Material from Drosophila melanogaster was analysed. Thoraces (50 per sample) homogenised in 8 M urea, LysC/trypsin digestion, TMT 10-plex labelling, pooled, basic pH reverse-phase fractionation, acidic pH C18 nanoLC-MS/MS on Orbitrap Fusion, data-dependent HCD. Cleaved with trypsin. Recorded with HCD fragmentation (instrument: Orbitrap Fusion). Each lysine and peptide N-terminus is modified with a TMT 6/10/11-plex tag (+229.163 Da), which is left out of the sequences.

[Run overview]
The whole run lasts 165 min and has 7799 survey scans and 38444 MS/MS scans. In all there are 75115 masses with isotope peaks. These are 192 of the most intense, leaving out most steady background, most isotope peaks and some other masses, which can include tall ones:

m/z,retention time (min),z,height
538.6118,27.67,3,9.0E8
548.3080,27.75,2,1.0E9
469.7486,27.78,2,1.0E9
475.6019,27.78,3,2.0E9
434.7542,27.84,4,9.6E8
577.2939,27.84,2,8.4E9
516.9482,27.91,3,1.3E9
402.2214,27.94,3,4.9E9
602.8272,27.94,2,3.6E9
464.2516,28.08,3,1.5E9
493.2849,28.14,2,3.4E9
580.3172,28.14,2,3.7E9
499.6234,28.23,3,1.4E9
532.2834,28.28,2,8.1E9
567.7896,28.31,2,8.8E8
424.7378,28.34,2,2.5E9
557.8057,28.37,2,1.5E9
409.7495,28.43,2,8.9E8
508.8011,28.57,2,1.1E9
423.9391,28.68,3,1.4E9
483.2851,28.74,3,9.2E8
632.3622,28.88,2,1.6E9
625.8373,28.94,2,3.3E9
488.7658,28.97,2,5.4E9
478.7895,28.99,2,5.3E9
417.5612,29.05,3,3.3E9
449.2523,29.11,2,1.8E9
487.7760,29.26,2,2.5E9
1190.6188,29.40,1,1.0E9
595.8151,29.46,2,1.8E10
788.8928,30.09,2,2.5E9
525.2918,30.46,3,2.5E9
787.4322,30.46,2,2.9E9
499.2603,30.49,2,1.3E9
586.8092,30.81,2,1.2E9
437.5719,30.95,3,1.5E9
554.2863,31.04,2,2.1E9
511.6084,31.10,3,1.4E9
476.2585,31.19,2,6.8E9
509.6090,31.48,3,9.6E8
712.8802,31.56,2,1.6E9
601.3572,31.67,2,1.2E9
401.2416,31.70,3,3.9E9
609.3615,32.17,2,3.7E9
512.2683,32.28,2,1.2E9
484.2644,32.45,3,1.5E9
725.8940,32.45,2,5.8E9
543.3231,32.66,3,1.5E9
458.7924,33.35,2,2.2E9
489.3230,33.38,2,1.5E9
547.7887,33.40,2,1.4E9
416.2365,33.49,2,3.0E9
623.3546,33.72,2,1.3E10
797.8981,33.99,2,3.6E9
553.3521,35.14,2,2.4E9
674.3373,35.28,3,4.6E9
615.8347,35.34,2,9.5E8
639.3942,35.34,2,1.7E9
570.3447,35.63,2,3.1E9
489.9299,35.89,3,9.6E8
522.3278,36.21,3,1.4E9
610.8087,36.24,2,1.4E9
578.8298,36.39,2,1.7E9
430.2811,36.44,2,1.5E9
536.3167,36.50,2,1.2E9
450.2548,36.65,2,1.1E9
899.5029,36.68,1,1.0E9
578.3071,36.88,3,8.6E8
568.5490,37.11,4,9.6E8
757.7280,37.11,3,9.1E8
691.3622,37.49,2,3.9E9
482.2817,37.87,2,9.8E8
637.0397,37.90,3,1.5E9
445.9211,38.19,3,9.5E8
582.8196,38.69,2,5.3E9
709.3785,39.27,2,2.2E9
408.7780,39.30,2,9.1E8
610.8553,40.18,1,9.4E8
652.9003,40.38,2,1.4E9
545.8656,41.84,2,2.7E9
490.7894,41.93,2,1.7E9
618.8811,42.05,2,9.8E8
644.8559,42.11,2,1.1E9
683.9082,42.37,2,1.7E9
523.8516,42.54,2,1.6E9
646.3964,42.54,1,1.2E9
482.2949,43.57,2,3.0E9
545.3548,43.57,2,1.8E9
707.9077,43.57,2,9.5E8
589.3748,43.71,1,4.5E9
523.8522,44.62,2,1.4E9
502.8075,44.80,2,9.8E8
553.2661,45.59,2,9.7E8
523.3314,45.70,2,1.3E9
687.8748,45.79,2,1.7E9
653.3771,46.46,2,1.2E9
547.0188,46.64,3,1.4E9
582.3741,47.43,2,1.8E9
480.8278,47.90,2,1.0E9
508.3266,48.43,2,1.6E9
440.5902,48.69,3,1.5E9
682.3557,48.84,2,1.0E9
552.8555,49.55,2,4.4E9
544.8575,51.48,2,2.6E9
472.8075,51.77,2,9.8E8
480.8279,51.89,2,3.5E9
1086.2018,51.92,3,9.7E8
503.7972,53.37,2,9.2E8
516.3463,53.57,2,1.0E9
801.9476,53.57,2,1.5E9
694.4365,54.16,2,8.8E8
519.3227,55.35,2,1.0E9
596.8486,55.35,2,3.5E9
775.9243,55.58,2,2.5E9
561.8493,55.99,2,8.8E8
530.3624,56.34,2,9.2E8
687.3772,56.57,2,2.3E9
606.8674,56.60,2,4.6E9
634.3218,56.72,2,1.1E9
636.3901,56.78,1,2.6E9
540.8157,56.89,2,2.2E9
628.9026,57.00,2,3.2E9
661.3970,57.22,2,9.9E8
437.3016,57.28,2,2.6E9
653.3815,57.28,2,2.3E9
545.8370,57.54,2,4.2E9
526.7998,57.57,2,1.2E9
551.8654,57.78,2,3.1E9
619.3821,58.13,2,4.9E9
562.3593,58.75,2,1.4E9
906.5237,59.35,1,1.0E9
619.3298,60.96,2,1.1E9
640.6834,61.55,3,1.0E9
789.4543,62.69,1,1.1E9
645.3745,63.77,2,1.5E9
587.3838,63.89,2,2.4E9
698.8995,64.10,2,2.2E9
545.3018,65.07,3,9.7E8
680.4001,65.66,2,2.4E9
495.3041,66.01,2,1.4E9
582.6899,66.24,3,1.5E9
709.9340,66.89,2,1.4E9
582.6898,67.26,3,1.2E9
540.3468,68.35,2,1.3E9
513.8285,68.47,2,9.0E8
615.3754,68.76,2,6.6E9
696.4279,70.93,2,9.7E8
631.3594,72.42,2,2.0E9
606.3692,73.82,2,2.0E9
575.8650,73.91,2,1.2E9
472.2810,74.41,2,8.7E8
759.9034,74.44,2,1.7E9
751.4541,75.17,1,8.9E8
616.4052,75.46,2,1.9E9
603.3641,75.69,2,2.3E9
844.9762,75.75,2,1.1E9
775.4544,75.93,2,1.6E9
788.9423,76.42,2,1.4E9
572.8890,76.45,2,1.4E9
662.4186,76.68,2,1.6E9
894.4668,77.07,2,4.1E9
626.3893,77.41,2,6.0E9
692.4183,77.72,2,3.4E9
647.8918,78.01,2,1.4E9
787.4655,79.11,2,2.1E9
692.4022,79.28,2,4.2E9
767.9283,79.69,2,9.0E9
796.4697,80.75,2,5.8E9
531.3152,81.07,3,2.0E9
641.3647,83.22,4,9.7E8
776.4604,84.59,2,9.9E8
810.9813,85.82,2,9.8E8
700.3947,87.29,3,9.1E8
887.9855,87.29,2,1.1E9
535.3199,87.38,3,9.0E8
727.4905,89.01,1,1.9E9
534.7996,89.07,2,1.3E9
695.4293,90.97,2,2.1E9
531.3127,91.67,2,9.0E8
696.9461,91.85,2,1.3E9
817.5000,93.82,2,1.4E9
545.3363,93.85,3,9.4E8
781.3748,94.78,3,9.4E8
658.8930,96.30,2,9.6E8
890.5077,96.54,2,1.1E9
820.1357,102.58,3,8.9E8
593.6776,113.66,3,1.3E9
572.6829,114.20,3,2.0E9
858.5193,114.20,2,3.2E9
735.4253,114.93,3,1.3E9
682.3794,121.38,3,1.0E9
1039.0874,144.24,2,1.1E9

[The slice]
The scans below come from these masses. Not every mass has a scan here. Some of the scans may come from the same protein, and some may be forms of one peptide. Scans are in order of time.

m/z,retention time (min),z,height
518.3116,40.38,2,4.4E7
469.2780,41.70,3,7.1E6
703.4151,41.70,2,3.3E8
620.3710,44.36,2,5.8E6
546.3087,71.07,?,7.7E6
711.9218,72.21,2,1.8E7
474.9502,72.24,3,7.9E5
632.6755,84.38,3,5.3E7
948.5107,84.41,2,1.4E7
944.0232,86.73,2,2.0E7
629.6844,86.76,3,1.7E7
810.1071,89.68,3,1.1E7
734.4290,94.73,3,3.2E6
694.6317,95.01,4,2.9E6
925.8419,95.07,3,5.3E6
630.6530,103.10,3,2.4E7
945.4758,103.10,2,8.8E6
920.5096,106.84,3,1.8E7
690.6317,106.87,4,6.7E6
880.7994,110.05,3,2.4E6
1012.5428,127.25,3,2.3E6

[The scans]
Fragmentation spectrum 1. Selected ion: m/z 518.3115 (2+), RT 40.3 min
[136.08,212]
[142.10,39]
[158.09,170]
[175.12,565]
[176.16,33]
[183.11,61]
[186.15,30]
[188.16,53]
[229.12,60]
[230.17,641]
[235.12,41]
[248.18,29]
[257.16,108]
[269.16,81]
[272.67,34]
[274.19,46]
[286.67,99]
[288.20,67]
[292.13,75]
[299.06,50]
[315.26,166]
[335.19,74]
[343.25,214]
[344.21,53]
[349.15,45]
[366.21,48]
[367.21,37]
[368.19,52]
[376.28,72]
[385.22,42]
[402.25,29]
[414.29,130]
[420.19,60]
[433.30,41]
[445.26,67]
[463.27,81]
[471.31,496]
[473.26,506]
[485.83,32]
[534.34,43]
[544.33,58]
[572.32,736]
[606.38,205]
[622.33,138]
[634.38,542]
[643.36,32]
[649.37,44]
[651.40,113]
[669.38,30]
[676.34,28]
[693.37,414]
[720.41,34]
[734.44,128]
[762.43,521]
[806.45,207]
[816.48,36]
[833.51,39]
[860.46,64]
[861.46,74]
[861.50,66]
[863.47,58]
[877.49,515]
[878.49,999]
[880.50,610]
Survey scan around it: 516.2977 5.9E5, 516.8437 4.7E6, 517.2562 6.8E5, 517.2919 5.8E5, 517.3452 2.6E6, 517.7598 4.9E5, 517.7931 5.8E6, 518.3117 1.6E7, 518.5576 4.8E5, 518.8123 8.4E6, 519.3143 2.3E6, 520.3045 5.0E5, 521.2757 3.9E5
Matches:
1. LAGYQVR | 99%
Source protein: SD23213p (Fim-RD, D0IQI3)
Labelled peaks: 136.08 is imm(Y), 158.09 is y1-NH3, 175.12 is y1, 230.17 is tag ion, 257.16 is y2-NH3, 274.19 is y2, 292.13 is int(AGY), 315.26 is a1, 343.25 is b1, 349.15 is int(GYQ), 385.22 is y3-NH3, 402.25 is y3, 414.29 is b2, 420.19 is int(AGYQ), 471.31 is b3, 606.38 is a4, 622.33 is y5, 634.38 is b4, 676.34 is y6-NH3, 693.37 is y6, 734.44 is a5, 762.43 is b5, 833.51 is a6, 861.50 is b6

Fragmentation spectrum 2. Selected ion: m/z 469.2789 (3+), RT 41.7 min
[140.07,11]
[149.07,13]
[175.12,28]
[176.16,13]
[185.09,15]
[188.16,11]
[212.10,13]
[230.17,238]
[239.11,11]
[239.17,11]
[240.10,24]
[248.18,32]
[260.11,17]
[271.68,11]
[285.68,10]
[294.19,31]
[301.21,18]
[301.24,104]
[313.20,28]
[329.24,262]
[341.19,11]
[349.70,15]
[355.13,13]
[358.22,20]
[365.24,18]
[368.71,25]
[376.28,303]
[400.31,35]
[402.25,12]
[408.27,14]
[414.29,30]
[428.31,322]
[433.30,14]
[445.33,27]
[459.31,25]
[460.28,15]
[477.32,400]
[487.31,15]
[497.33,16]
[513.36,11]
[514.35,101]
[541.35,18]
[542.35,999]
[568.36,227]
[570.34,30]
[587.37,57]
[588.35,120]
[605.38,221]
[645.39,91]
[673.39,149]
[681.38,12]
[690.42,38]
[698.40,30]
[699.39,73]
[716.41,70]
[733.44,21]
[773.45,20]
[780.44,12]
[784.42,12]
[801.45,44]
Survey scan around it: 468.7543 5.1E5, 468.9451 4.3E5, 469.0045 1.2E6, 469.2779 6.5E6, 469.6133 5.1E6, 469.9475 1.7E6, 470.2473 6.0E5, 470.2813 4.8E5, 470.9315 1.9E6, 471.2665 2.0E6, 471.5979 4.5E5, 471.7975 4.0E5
Matches:
1. VVNMQQTK | 99%
Source protein: Zormin, isoform J (zormin, M9PBJ1)
Labelled peaks: 230.17 is tag ion, 239.17 is y2^2+, 260.11 is int(MQ), 294.19 is y3-H2O^2+, 301.24 is a1, 329.24 is b1, 358.22 is y4-H2O^2+, 376.28 is y1, 400.31 is a2, 428.31 is b2, 459.31 is y2-H2O, 477.32 is y2, 514.35 is a3, 542.35 is b3, 587.37 is y3-H2O, 588.35 is y3-NH3, 605.38 is y3, 645.39 is a4, 673.39 is b4, 716.41 is y4-NH3, 733.44 is y4, 773.45 is a5, 784.42 is b5-NH3, 801.45 is b5

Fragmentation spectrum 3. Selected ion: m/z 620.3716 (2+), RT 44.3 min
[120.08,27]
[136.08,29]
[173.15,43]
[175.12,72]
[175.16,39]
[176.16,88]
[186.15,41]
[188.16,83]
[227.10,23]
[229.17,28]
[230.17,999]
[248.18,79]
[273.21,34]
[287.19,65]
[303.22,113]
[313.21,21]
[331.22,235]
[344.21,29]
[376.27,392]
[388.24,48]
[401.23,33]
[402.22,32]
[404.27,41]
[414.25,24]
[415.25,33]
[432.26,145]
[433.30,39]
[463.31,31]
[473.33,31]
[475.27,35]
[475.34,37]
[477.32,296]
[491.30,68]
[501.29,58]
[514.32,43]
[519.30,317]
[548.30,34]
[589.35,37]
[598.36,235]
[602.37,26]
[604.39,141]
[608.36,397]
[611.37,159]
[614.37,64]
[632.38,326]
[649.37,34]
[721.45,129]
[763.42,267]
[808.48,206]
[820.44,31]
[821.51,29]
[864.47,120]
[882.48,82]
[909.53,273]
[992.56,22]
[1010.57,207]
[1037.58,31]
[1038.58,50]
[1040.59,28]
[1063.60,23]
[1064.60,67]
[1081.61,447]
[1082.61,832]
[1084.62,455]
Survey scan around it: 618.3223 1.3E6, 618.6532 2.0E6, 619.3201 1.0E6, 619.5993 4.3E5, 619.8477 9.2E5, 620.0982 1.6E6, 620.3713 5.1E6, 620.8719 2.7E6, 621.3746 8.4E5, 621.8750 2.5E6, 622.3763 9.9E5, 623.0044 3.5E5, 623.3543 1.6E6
Matches:
1. TTSIMTK | 99%
Source protein: RNA-binding protein NOB1 (Dmel\CG2972, Q9W2Y4)
Labelled peaks: 230.17 is tag ion, 303.22 is a1, 331.22 is b1, 376.27 is y1, 404.27 is a2, 414.25 is b2-H2O, 432.26 is b2, 477.32 is y2, 491.30 is a3, 501.29 is b3-H2O, 519.30 is b3, 604.39 is a4, 608.36 is y3, 611.37 is prec-H2O^2+, 614.37 is b4-H2O, 632.38 is b4, 721.45 is y4, 763.42 is b5, 808.48 is y5, 864.47 is b6, 909.53 is y6

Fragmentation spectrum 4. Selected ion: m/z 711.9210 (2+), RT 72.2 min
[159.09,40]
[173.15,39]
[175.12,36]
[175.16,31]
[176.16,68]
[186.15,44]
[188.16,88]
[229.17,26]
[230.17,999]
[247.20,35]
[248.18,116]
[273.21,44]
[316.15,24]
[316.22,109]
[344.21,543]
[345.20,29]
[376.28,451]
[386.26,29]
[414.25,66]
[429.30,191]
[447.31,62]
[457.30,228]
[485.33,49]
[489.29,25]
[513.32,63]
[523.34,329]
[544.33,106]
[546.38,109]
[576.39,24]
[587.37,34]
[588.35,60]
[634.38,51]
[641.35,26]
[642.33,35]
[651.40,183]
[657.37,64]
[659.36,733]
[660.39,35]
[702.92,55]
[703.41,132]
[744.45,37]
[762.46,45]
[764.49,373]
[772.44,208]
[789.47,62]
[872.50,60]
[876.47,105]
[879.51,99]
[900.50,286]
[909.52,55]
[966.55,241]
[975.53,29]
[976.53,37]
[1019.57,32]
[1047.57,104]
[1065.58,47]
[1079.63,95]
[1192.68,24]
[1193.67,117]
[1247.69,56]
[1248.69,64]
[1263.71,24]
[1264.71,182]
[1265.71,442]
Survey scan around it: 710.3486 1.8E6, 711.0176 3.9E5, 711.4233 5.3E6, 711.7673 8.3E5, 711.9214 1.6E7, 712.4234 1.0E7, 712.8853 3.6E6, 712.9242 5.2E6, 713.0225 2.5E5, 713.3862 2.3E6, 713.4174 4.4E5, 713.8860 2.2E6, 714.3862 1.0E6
Matches:
1. NISDLQFK | 99%
Source protein: RE09889p (hoe1, Q8IGX6)
Labelled peaks: 230.17 is tag ion, 316.15 is int(ISD), 316.22 is a1, 344.21 is b1, 376.28 is y1, 429.30 is a2, 457.30 is b2, 523.34 is y2, 544.33 is b3, 634.38 is y3-NH3, 641.35 is b4-H2O, 642.33 is b4-NH3, 651.40 is y3, 659.36 is b4, 702.92 is prec-H2O^2+, 703.41 is prec-NH3^2+, 744.45 is a5, 764.49 is y4, 772.44 is b5, 872.50 is a6, 879.51 is y5, 900.50 is b6, 966.55 is y6, 1019.57 is a7, 1047.57 is b7, 1079.63 is y7

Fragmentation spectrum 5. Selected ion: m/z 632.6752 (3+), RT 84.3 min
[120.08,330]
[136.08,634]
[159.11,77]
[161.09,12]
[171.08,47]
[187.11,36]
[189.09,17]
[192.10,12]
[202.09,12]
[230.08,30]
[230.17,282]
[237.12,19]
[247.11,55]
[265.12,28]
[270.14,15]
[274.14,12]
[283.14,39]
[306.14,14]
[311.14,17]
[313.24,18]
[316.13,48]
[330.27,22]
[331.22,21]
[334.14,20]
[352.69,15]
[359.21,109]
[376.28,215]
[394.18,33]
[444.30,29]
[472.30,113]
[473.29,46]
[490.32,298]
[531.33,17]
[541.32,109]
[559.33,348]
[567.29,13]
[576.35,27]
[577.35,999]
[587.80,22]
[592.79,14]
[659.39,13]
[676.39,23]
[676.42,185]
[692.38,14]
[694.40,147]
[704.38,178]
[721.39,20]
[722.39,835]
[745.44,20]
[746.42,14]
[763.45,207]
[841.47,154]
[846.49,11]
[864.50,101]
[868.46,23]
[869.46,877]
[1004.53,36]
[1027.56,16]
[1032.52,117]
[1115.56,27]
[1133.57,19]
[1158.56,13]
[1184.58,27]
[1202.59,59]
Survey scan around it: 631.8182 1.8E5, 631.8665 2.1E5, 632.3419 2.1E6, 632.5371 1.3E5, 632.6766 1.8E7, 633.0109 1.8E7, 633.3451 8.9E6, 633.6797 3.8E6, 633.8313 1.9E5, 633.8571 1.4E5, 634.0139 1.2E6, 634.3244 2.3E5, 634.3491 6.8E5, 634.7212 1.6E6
Matches:
1. EISYFYTSVSNK | 99%
Source protein: Zormin, isoform J (zormin, M9PBJ1)
Labelled peaks: 120.08 is imm(F), 136.08 is imm(Y), 159.11 is int(SV-CO), 161.09 is int(TS-CO), 171.08 is int(TS-H2O), 187.11 is int(SV), 189.09 is int(TS), 230.17 is tag ion, 237.12 is int(YT-CO), 247.11 is int(YT-H2O), 265.12 is int(YT), 274.14 is int(SVS), 283.14 is int(YF-CO), 311.14 is int(YF), 331.22 is a1, 359.21 is b1, 376.28 is y1, 444.30 is a2, 472.30 is b2, 473.29 is y2-NH3, 490.32 is y2, 531.33 is a3, 541.32 is b3-H2O, 559.33 is b3, 577.35 is y3, 659.39 is y4-NH3, 676.42 is y4, 694.40 is a4, 704.38 is b4-H2O, 722.39 is b4, 745.44 is y5-H2O, 746.42 is y5-NH3, 763.45 is y5, 841.47 is a5, 846.49 is y6-H2O, 864.50 is y6, 869.46 is b5, 1004.53 is a6, 1027.56 is y7, 1032.52 is b6, 1115.56 is b7-H2O, 1133.57 is b7, 1202.59 is b8-H2O

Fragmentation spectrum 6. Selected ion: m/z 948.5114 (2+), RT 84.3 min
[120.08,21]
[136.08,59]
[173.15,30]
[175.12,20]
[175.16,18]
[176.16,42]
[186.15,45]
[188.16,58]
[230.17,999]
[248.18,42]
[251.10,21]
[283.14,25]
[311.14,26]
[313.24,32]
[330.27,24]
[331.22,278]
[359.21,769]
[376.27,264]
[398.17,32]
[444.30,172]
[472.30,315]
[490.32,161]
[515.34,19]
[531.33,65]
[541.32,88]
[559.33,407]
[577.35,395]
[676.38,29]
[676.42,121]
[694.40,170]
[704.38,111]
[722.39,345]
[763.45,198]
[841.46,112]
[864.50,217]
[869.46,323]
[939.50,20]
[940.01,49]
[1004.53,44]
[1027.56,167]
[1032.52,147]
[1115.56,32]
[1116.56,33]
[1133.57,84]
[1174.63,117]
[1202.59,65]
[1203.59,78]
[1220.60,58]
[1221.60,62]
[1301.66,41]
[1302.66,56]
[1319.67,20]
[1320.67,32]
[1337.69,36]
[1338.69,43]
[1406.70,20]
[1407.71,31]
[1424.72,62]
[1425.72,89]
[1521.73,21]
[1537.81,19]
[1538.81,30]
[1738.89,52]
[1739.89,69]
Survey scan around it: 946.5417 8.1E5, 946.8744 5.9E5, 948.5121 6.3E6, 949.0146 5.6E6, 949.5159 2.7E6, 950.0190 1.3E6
Same neutral mass as scan 5, at another charge and at about the same time. Recurring here: scan 5's b7, y1, y2, y3, y4, y5, y6 and y7.
Matches:
1. EISYFYTSVSNK | 99%
Source protein: Zormin, isoform J (zormin, M9PBJ1)
Labelled peaks: 120.08 is imm(F), 136.08 is imm(Y), 230.17 is tag ion, 251.10 is int(SY), 283.14 is int(YF-CO), 311.14 is int(YF), 331.22 is a1, 359.21 is b1, 376.27 is y1, 398.17 is int(SYF), 444.30 is a2, 472.30 is b2, 490.32 is y2, 531.33 is a3, 541.32 is b3-H2O, 559.33 is b3, 577.35 is y3, 676.42 is y4, 694.40 is a4, 704.38 is b4-H2O, 722.39 is b4, 763.45 is y5, 841.46 is a5, 864.50 is y6, 869.46 is b5, 939.50 is prec-H2O^2+, 1004.53 is a6, 1027.56 is y7, 1032.52 is b6, 1115.56 is b7-H2O, 1116.56 is b7-H2O iso1, 1133.57 is b7, 1174.63 is y8, 1202.59 is b8-H2O, 1203.59 is b8-H2O iso1, 1220.60 is b8, 1221.60 is b8 iso1, 1301.66 is b9-H2O, 1302.66 is b9-H2O iso1, 1319.67 is b9, 1320.67 is y9-NH3, 1337.69 is y9, 1338.69 is y9 iso1, 1406.70 is b10, 1407.71 is y10-NH3, 1424.72 is y10, 1425.72 is y10 iso1, 1537.81 is y11, 1538.81 is y11 iso1

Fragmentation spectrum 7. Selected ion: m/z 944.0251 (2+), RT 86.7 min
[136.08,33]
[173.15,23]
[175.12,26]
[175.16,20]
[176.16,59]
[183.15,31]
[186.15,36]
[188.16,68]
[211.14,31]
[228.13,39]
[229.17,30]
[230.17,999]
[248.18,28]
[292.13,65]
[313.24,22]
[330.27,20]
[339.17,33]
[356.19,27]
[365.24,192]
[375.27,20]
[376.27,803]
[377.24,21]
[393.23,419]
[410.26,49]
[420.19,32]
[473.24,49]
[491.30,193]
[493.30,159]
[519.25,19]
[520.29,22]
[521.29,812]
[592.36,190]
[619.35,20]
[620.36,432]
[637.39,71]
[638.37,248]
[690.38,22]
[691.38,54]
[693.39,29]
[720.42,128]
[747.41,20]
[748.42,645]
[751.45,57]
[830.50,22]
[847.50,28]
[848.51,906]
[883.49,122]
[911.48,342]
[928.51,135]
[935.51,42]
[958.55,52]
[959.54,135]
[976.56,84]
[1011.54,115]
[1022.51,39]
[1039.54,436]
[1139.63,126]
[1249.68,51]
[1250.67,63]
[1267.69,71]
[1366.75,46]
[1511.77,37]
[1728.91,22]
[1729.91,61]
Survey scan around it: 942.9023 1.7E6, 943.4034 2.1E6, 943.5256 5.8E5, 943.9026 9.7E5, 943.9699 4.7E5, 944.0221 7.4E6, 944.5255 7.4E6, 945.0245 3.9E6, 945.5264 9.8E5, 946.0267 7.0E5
Matches:
1. YQVQYQPLFDK | 99%
Source protein: Nucleosome assembly protein NAP-1 (Nap1, Q24150)
Labelled peaks: 136.08 is imm(Y), 183.15 is int(PL-CO), 211.14 is int(PL), 228.13 is int(QV), 230.17 is tag ion, 292.13 is int(QY), 356.19 is int(QVQ), 365.24 is a1, 376.27 is y1, 393.23 is b1, 420.19 is int(QYQ), 473.24 is int(PLFD), 491.30 is y2, 493.30 is a2, 519.25 is int(QVQY), 521.29 is b2, 592.36 is a3, 620.36 is b3, 638.37 is y3, 720.42 is a4, 748.42 is b4, 751.45 is y4, 830.50 is y5-H2O, 848.51 is y5, 883.49 is a5, 911.48 is b5, 935.51 is prec-NH3^2+, 958.55 is y6-H2O, 959.54 is y6-NH3, 976.56 is y6, 1011.54 is a6, 1022.51 is b6-NH3, 1039.54 is b6, 1139.63 is y7, 1249.68 is b8, 1250.67 is y8-NH3, 1267.69 is y8, 1366.75 is y9, 1511.77 is b10

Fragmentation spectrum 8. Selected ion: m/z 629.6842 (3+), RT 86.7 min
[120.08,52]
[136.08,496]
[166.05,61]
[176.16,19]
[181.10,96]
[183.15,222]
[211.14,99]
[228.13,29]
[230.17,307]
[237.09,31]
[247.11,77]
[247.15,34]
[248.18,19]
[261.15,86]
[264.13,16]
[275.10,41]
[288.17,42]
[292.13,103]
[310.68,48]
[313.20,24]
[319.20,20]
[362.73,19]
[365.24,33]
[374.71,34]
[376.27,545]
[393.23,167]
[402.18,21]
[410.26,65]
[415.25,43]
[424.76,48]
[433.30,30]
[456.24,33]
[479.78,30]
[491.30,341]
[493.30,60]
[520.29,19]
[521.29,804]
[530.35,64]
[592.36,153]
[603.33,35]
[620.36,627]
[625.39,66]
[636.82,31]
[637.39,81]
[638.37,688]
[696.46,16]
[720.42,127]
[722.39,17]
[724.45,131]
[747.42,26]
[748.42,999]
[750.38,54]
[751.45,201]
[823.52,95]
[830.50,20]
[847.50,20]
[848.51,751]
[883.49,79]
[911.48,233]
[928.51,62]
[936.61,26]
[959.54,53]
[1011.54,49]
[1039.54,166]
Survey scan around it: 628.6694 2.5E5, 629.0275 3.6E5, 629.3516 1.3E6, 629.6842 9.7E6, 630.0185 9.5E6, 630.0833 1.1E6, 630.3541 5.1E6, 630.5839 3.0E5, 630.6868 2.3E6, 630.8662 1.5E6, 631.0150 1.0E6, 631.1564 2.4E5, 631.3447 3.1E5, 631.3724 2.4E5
Same neutral mass as scan 7, in a different charge state and at about the same time. The peaks in common include that scan's b4, b5, b6, y1, y2, y3, y4 and y5.
Matches:
1. YQVQYQPLFDK | 99%
Source protein: Nucleosome assembly protein NAP-1 (Nap1, Q24150)
Labelled peaks: 120.08 is imm(F), 136.08 is imm(Y), 183.15 is int(PL-CO), 211.14 is int(PL), 228.13 is int(QV), 230.17 is tag ion, 264.13 is int(QY-CO), 292.13 is int(QY), 310.68 is y3-H2O^2+, 365.24 is a1, 376.27 is y1, 393.23 is b1, 424.76 is y5^2+, 479.78 is y6-H2O^2+, 491.30 is y2, 493.30 is a2, 521.29 is b2, 592.36 is a3, 603.33 is b3-NH3, 620.36 is b3, 638.37 is y3, 720.42 is a4, 748.42 is b4, 751.45 is y4, 830.50 is y5-H2O, 848.51 is y5, 883.49 is a5, 911.48 is b5, 959.54 is y6-NH3, 1011.54 is a6, 1039.54 is b6

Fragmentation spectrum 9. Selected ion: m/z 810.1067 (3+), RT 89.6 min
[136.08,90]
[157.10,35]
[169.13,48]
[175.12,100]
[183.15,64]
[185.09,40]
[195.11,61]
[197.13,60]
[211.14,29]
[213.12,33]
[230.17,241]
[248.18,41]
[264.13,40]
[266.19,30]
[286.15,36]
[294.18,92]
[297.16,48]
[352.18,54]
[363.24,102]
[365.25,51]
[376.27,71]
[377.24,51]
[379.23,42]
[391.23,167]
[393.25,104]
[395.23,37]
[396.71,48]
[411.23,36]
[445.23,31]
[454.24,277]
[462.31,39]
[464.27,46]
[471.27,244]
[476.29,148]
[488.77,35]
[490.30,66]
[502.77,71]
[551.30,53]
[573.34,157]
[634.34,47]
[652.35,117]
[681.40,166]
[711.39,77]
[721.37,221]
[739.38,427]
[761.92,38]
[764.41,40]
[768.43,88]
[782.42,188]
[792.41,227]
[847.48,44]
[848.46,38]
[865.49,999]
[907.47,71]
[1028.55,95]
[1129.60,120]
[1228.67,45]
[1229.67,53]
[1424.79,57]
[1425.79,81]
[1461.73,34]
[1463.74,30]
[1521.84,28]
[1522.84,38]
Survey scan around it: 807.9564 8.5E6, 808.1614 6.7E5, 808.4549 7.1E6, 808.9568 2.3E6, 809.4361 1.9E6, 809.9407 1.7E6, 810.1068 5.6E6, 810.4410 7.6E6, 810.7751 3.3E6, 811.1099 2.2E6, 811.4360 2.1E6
Matches:
1. FSSTSAPPPVVTYPSPIPAQR | 99%
Source protein: Zormin, isoform J (zormin, M9PBJ1)
Labelled peaks: 136.08 is imm(Y), 157.10 is int(PS-CO), 169.13 is int(PV-CO), 175.12 is y1, 183.15 is int(PI-CO), 185.09 is int(PS), 195.11 is int(PP), 197.13 is int(PV), 211.14 is int(PI), 230.17 is tag ion, 286.15 is y2-NH3, 294.18 is int(PPV), 297.16 is int(PAQ), 377.24 is b1, 379.23 is int(PIPA), 391.23 is int(PPPV), 393.25 is int(PPVV), 395.23 is int(PSPI), 454.24 is y4-NH3, 464.27 is b2, 471.27 is y4, 490.30 is int(PPPVV), 551.30 is b3, 634.34 is b4-H2O, 652.35 is b4, 681.40 is y6, 711.39 is a5, 721.37 is b5-H2O, 739.38 is b5, 768.43 is y7, 792.41 is b6-H2O, 847.48 is y8-H2O, 848.46 is y8-NH3, 865.49 is y8, 907.47 is b7, 1028.55 is y9, 1129.60 is y10, 1228.67 is y11, 1229.67 is y11 iso1, 1424.79 is y13, 1425.79 is y13 iso1, 1521.84 is y14, 1522.84 is y14 iso1

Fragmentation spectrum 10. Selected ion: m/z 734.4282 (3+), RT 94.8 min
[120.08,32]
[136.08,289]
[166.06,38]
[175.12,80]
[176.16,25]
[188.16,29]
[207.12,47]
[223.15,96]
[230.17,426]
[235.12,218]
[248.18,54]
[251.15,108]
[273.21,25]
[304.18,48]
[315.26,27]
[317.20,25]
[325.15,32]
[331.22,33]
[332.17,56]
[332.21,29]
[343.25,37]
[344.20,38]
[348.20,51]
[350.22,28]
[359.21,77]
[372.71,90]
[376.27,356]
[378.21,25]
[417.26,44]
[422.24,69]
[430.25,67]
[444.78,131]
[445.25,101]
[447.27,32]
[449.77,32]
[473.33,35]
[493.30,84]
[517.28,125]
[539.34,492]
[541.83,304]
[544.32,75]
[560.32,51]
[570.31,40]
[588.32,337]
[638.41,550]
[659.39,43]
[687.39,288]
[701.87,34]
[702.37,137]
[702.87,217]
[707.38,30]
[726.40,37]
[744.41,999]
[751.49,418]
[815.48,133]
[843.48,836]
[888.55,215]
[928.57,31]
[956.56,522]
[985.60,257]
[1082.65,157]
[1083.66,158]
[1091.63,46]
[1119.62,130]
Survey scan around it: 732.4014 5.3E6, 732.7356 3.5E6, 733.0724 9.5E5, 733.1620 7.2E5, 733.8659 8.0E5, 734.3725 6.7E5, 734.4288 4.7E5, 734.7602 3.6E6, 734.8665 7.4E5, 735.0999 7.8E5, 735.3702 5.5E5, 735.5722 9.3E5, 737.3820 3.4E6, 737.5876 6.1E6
Matches:
1. EASAVGVLYPPHLVYK | 99%
Source protein: Spermathreecae, isoform F (sp3, Q0KI33)
Labelled peaks: 136.08 is imm(Y), 207.12 is int(PH-CO), 223.15 is int(HL-CO), 230.17 is tag ion, 235.12 is int(PH), 251.15 is int(HL), 331.22 is a1, 332.17 is int(PPH), 348.20 is int(PHL), 350.22 is int(HLV), 359.21 is b1, 376.27 is y1, 430.25 is b2, 444.78 is y5^2+, 445.25 is int(PPHL), 447.27 is int(PHLV), 493.30 is y6^2+, 517.28 is b3, 539.34 is y2, 541.83 is y7^2+, 544.32 is int(PPHLV), 560.32 is a4, 570.31 is b4-H2O, 588.32 is b4, 638.41 is y3, 659.39 is a5, 687.39 is b5, 707.38 is int(PPHLVY), 726.40 is b6-H2O, 744.41 is b6, 751.49 is y4, 815.48 is a7, 843.48 is b7, 888.55 is y5, 956.56 is b8, 985.60 is y6, 1082.65 is y7, 1083.66 is y7 iso1, 1091.63 is a9, 1119.62 is b9

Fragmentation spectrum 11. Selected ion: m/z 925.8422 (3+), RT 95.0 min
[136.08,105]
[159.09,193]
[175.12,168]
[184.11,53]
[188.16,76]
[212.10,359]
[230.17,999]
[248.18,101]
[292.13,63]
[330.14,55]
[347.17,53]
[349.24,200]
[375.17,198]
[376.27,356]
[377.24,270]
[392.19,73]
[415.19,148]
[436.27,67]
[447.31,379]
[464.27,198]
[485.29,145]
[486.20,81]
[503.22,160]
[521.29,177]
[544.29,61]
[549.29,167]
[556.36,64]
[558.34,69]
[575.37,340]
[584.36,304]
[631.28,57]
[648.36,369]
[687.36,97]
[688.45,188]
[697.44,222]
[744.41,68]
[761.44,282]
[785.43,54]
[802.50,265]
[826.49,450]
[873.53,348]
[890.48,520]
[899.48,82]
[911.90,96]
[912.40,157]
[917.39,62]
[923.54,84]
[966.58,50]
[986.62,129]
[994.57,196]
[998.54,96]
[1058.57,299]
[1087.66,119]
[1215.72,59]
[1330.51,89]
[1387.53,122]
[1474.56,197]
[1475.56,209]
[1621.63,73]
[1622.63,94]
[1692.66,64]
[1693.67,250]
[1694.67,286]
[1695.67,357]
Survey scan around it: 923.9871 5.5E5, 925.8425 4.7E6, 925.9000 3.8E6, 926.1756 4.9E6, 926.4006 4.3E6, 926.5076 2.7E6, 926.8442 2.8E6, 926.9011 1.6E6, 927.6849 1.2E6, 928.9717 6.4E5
Matches:
1. M(ox)TAVIEPAPNYQQTLANLQAK | 99%
Source protein: RE09889p (hoe1, Q8IGX6)
Labelled peaks: 136.08 is imm(Y), 230.17 is tag ion, 375.17 is int(PNY), 376.27 is y1, 447.31 is y2, 485.29 is b3-CH4SO, 503.22 is int(PNYQ), 521.29 is a3, 549.29 is b3, 558.34 is y3-NH3, 575.37 is y3, 584.36 is b4-CH4SO, 631.28 is int(PNYQQ), 648.36 is b4, 688.45 is y4, 697.44 is b5-CH4SO, 761.44 is b5, 802.50 is y5, 826.49 is b6-CH4SO, 873.53 is y6, 890.48 is b6, 923.54 is b7-CH4SO, 986.62 is y7, 994.57 is b8-CH4SO, 1058.57 is b8, 1087.66 is y8, 1215.72 is y9

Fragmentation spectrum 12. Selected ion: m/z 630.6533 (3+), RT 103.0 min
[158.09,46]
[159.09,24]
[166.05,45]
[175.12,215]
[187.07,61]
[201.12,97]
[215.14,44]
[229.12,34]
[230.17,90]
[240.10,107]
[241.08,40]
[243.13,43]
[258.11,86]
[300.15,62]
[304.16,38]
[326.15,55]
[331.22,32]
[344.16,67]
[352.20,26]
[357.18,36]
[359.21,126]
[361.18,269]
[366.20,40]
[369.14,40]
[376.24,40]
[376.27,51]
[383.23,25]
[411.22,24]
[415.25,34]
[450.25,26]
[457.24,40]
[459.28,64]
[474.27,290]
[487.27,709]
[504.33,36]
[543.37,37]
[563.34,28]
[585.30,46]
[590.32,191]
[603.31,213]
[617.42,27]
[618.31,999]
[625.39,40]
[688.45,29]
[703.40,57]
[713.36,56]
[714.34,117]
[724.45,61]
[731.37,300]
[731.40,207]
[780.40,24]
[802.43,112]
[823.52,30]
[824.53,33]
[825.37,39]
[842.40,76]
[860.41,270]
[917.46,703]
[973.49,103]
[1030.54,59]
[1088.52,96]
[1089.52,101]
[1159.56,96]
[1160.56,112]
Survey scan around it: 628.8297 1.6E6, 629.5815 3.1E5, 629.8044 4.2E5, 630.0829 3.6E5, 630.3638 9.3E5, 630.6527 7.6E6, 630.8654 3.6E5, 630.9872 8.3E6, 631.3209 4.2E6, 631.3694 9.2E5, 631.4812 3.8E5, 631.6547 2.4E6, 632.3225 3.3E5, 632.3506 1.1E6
Matches:
1. EQMIADLEQEIGER | 99%
Source protein: Flavin-containing monooxygenase (Fmo2, Q95V23)
Labelled peaks: 158.09 is y1-NH3, 175.12 is y1, 187.07 is int(AD), 201.12 is int(DL-CO), 215.14 is int(LE-CO), 229.12 is int(DL), 230.17 is tag ion, 240.10 is int(EQ-H2O), 243.13 is int(LE), 258.11 is int(EQ), 300.15 is int(IAD), 304.16 is y2, 331.22 is a1, 344.16 is y3-NH3, 357.18 is y6-H2O^2+, 359.21 is b1, 361.18 is y3, 457.24 is y4-NH3, 459.28 is a2, 474.27 is y4, 487.27 is b2, 585.30 is y5-H2O, 590.32 is a3, 603.31 is y5, 618.31 is b3, 703.40 is a4, 713.36 is y6-H2O, 714.34 is y6-NH3, 731.37 is y6, 731.40 is b4, 802.43 is b5, 842.40 is y7-H2O, 860.41 is y7, 917.46 is b6, 973.49 is y8, 1030.54 is b7, 1088.52 is y9, 1089.52 is y9 iso1, 1159.56 is y10, 1160.56 is y10 iso1

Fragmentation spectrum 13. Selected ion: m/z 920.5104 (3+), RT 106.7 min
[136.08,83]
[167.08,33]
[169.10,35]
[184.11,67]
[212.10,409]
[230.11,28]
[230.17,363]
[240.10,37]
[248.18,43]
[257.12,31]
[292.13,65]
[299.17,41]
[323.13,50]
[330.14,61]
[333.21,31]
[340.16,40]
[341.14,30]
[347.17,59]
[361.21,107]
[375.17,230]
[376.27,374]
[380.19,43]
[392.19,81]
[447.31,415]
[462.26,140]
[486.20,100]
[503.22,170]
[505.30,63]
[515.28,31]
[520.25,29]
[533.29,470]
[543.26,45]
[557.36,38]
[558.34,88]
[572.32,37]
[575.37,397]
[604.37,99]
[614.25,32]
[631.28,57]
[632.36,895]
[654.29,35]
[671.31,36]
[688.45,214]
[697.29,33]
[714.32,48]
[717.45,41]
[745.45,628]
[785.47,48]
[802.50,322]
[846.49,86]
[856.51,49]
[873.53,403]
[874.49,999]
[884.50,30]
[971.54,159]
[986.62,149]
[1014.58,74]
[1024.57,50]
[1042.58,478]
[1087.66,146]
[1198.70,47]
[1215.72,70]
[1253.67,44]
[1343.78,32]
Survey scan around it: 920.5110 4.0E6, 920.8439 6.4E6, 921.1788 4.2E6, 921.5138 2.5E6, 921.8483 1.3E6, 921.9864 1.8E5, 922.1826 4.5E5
Relative to scan 11, the neutral mass is about 16.00 Da lighter. The peaks in common include that scan's y2, y3, y4, y5, y6, y7, y8 and y9. Shifted by that mass: that scan's b3 to 533.29, b4 to 632.36, b5 to 745.45, b6 to 874.49, b8 to 1042.58.
Matches:
1. MTAVIEPAPNYQQTLANLQAK | 99%
Source protein: RE09889p (hoe1, Q8IGX6)
Labelled peaks: 136.08 is imm(Y), 169.10 is int(PA), 184.11 is int(PN-CO), 212.10 is int(PN), 230.11 is int(QT), 230.17 is tag ion, 257.12 is int(QQ), 292.13 is int(YQ), 299.17 is int(LAN), 333.21 is a1, 361.21 is b1, 375.17 is int(PNY), 376.27 is y1, 380.19 is int(PAPN), 447.31 is y2, 462.26 is b2, 503.22 is int(PNYQ), 505.30 is a3, 515.28 is b3-H2O, 533.29 is b3, 543.26 is int(PAPNY), 557.36 is y3-H2O, 558.34 is y3-NH3, 575.37 is y3, 604.37 is a4, 631.28 is int(PNYQQ), 632.36 is b4, 671.31 is int(PAPNYQ), 688.45 is y4, 717.45 is a5, 745.45 is b5, 785.47 is y5-NH3, 802.50 is y5, 846.49 is a6, 856.51 is y6-NH3, 873.53 is y6, 874.49 is b6, 971.54 is b7, 986.62 is y7, 1014.58 is a8, 1024.57 is b8-H2O, 1042.58 is b8, 1087.66 is y8, 1198.70 is y9-NH3, 1215.72 is y9, 1253.67 is b10, 1343.78 is y10

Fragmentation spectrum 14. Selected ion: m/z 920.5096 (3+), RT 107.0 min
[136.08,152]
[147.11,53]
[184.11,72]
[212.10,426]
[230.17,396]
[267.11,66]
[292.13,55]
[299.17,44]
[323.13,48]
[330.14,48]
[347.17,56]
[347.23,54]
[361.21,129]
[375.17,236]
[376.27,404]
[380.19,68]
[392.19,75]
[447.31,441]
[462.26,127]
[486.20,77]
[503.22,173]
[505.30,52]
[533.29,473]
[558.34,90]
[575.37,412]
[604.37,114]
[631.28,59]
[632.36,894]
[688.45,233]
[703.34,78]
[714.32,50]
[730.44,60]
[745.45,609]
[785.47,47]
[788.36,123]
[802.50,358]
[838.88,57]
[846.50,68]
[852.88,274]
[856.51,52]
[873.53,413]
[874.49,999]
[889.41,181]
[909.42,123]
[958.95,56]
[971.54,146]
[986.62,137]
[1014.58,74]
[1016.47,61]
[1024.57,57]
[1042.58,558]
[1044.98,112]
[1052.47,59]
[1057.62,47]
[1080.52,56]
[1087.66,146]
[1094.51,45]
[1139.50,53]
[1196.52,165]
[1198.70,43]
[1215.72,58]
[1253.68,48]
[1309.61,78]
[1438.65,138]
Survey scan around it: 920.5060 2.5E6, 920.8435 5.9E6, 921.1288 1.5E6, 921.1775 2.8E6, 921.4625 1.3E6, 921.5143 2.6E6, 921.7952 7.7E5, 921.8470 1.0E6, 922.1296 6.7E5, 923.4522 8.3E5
The same precursor as scan 13 and at about the same time. Recurring here: scan 13's y2, y3, y4, y5, y6, y7, y8 and y9.
Matches:
1. MTAVIEPAPNYQQTLANLQAK | 99%
Source protein: RE09889p (hoe1, Q8IGX6)
Labelled peaks: 136.08 is imm(Y), 184.11 is int(PN-CO), 212.10 is int(PN), 230.17 is tag ion, 292.13 is int(YQ), 299.17 is int(LAN), 361.21 is b1, 375.17 is int(PNY), 376.27 is y1, 380.19 is int(PAPN), 447.31 is y2, 462.26 is b2, 503.22 is int(PNYQ), 505.30 is a3, 533.29 is b3, 558.34 is y3-NH3, 575.37 is y3, 604.37 is a4, 631.28 is int(PNYQQ), 632.36 is b4, 688.45 is y4, 745.45 is b5, 785.47 is y5-NH3, 802.50 is y5, 846.50 is a6, 856.51 is y6-NH3, 873.53 is y6, 874.49 is b6, 971.54 is b7, 986.62 is y7, 1014.58 is a8, 1024.57 is b8-H2O, 1042.58 is b8, 1087.66 is y8, 1198.70 is y9-NH3, 1215.72 is y9, 1253.68 is b10

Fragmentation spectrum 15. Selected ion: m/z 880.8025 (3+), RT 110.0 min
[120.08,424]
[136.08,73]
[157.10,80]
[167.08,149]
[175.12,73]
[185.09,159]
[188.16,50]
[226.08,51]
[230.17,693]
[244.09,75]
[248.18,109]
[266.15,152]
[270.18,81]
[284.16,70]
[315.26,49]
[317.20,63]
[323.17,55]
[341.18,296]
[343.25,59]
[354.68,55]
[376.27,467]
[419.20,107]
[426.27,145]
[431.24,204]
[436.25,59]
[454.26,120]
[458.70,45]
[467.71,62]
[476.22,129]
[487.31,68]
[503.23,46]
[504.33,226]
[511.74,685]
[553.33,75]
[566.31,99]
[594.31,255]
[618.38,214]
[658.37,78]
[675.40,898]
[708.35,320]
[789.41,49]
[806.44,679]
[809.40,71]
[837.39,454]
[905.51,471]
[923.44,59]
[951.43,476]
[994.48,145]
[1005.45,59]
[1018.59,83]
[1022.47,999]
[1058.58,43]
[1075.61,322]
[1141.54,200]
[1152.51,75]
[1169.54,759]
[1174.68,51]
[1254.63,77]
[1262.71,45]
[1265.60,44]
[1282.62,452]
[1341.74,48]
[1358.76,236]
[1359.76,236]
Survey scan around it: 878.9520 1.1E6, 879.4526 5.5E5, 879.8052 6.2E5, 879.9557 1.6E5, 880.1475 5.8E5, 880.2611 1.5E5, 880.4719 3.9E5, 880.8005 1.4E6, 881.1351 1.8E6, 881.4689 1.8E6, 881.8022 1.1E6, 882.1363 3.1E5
Matches:
1. SNYNENAFLPSVGIVMGNQK | 99%
Source protein: Spermathreecae, isoform F (sp3, Q0KI33)
Labelled peaks: 120.08 is imm(F), 136.08 is imm(Y), 157.10 is int(VG), 167.08 is int(PS-H2O), 185.09 is int(PS), 226.08 is int(NE-H2O), 230.17 is tag ion, 244.09 is int(NE), 266.15 is int(PSV-H2O), 270.18 is int(VGI), 284.16 is int(PSV), 317.20 is b1, 341.18 is int(PSVG), 376.27 is y1, 431.24 is b2, 454.26 is int(PSVGI), 487.31 is y2-NH3, 504.33 is y2, 553.33 is int(PSVGIV), 566.31 is a3, 594.31 is b3, 618.38 is y3, 658.37 is y4-NH3, 675.40 is y4, 708.35 is b4, 789.41 is y5-NH3, 806.44 is y5, 809.40 is a5, 837.39 is b5, 905.51 is y6, 923.44 is a6, 951.43 is b6, 994.48 is a7, 1005.45 is b7-NH3, 1018.59 is y7, 1022.47 is b7, 1058.58 is y8-NH3, 1075.61 is y8, 1141.54 is a8, 1152.51 is b8-NH3, 1169.54 is b8, 1174.68 is y9, 1254.63 is a9, 1265.60 is b9-NH3, 1282.62 is b9, 1341.74 is y11-NH3, 1358.76 is y11, 1359.76 is y11 iso1

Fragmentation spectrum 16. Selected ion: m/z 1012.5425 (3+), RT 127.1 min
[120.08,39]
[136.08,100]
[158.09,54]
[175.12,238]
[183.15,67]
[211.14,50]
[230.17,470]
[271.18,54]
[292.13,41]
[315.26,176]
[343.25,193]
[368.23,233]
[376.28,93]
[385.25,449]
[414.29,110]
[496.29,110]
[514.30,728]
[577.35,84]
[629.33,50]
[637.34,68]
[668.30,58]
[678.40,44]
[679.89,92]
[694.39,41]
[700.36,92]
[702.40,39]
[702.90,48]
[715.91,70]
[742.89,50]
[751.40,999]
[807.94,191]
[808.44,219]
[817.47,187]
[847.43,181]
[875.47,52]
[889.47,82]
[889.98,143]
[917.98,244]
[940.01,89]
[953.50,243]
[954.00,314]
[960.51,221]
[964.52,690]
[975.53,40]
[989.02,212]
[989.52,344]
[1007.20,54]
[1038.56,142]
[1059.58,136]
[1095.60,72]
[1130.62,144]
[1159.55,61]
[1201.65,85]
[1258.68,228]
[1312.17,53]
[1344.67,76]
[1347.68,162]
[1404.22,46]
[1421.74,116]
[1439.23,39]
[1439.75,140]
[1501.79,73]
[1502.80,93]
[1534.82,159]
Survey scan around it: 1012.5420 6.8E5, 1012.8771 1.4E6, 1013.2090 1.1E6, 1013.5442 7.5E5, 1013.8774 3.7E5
Matches:
1. IAYTRPNGGNLDLYGAAVLFADEPLR | 99%
Source protein: Gram-negative bacteria-binding protein 3 (GNBP3, Q9NHA8)
Labelled peaks: 120.08 is imm(F), 136.08 is imm(Y), 158.09 is y1-NH3, 175.12 is y1, 183.15 is int(PL-CO), 211.14 is int(PL), 230.17 is tag ion, 271.18 is y2-NH3, 292.13 is int(YGA), 315.26 is a1, 343.25 is b1, 368.23 is y3-NH3, 385.25 is y3, 414.29 is b2, 496.29 is y4-H2O, 514.30 is y4, 577.35 is b3, 629.33 is y5, 637.34 is b10^2+, 678.40 is b4, 700.36 is y6, 742.89 is b12-NH3^2+, 751.40 is b12^2+, 807.94 is b13^2+, 808.44 is b13^2+ iso1, 817.47 is b5-NH3, 847.43 is y7, 889.47 is b14^2+, 889.98 is b14^2+ iso1, 917.98 is b15^2+, 953.50 is b16^2+, 954.00 is b16^2+ iso1, 960.51 is y8, 989.02 is b17^2+, 989.52 is b17^2+ iso1, 1038.56 is b18^2+, 1059.58 is y9, 1130.62 is y10, 1201.65 is y11, 1258.68 is y12, 1421.74 is y13, 1501.79 is b12, 1502.80 is b12 iso1, 1534.82 is y14

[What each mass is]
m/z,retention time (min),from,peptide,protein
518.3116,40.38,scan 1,LAGYQVR,Fim-RD
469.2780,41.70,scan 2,VVNMQQTK,zormin
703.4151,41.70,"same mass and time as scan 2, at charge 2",VVNMQQTK,zormin
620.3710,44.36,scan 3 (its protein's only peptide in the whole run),TTSIMTK,RNA-binding protein NOB1 (Q9W2Y4) (rests on one peptide)
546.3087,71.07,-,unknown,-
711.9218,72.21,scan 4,NISDLQFK,hoe1
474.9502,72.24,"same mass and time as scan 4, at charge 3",NISDLQFK,hoe1
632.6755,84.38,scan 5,EISYFYTSVSNK,zormin
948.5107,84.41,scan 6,EISYFYTSVSNK,zormin
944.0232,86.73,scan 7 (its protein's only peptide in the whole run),YQVQYQPLFDK,Nap1 (rests on one peptide)
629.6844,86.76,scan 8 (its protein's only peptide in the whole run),YQVQYQPLFDK,Nap1 (rests on one peptide)
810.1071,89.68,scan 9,FSSTSAPPPVVTYPSPIPAQR,zormin
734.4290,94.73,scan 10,EASAVGVLYPPHLVYK,sp3
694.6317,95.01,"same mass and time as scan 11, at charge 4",M(ox)TAVIEPAPNYQQTLANLQAK,hoe1
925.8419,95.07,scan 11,M(ox)TAVIEPAPNYQQTLANLQAK,hoe1
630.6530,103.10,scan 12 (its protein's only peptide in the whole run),EQMIADLEQEIGER,Fmo2 (rests on one peptide)
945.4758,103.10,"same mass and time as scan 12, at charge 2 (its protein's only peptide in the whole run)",EQMIADLEQEIGER,Fmo2 (rests on one peptide)
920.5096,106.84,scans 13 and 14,MTAVIEPAPNYQQTLANLQAK,hoe1
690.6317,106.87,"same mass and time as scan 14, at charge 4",MTAVIEPAPNYQQTLANLQAK,hoe1
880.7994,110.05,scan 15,SNYNENAFLPSVGIVMGNQK,sp3
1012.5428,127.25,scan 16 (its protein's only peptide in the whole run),IAYTRPNGGNLDLYGAAVLFADEPLR,GNBP3 (rests on one peptide)

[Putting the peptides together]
- Scans 2, 5, 6 and 9: 3 peptides of Zormin, isoform J (zormin, M9PBJ1). These scans cover residues 1113-1124, 2951-2971 and 3147-3154 of its 3664 residues.
- Scans 4, 11, 13 and 14: 2 peptides of RE09889p (hoe1, Q8IGX6). These scans cover residues 544-551 and 602-622 of its 846 residues.
- Scans 10 and 15: 2 peptides of Spermathreecae, isoform F (sp3, Q0KI33). These scans cover residues 70-85 and 955-974 of its 1142 residues.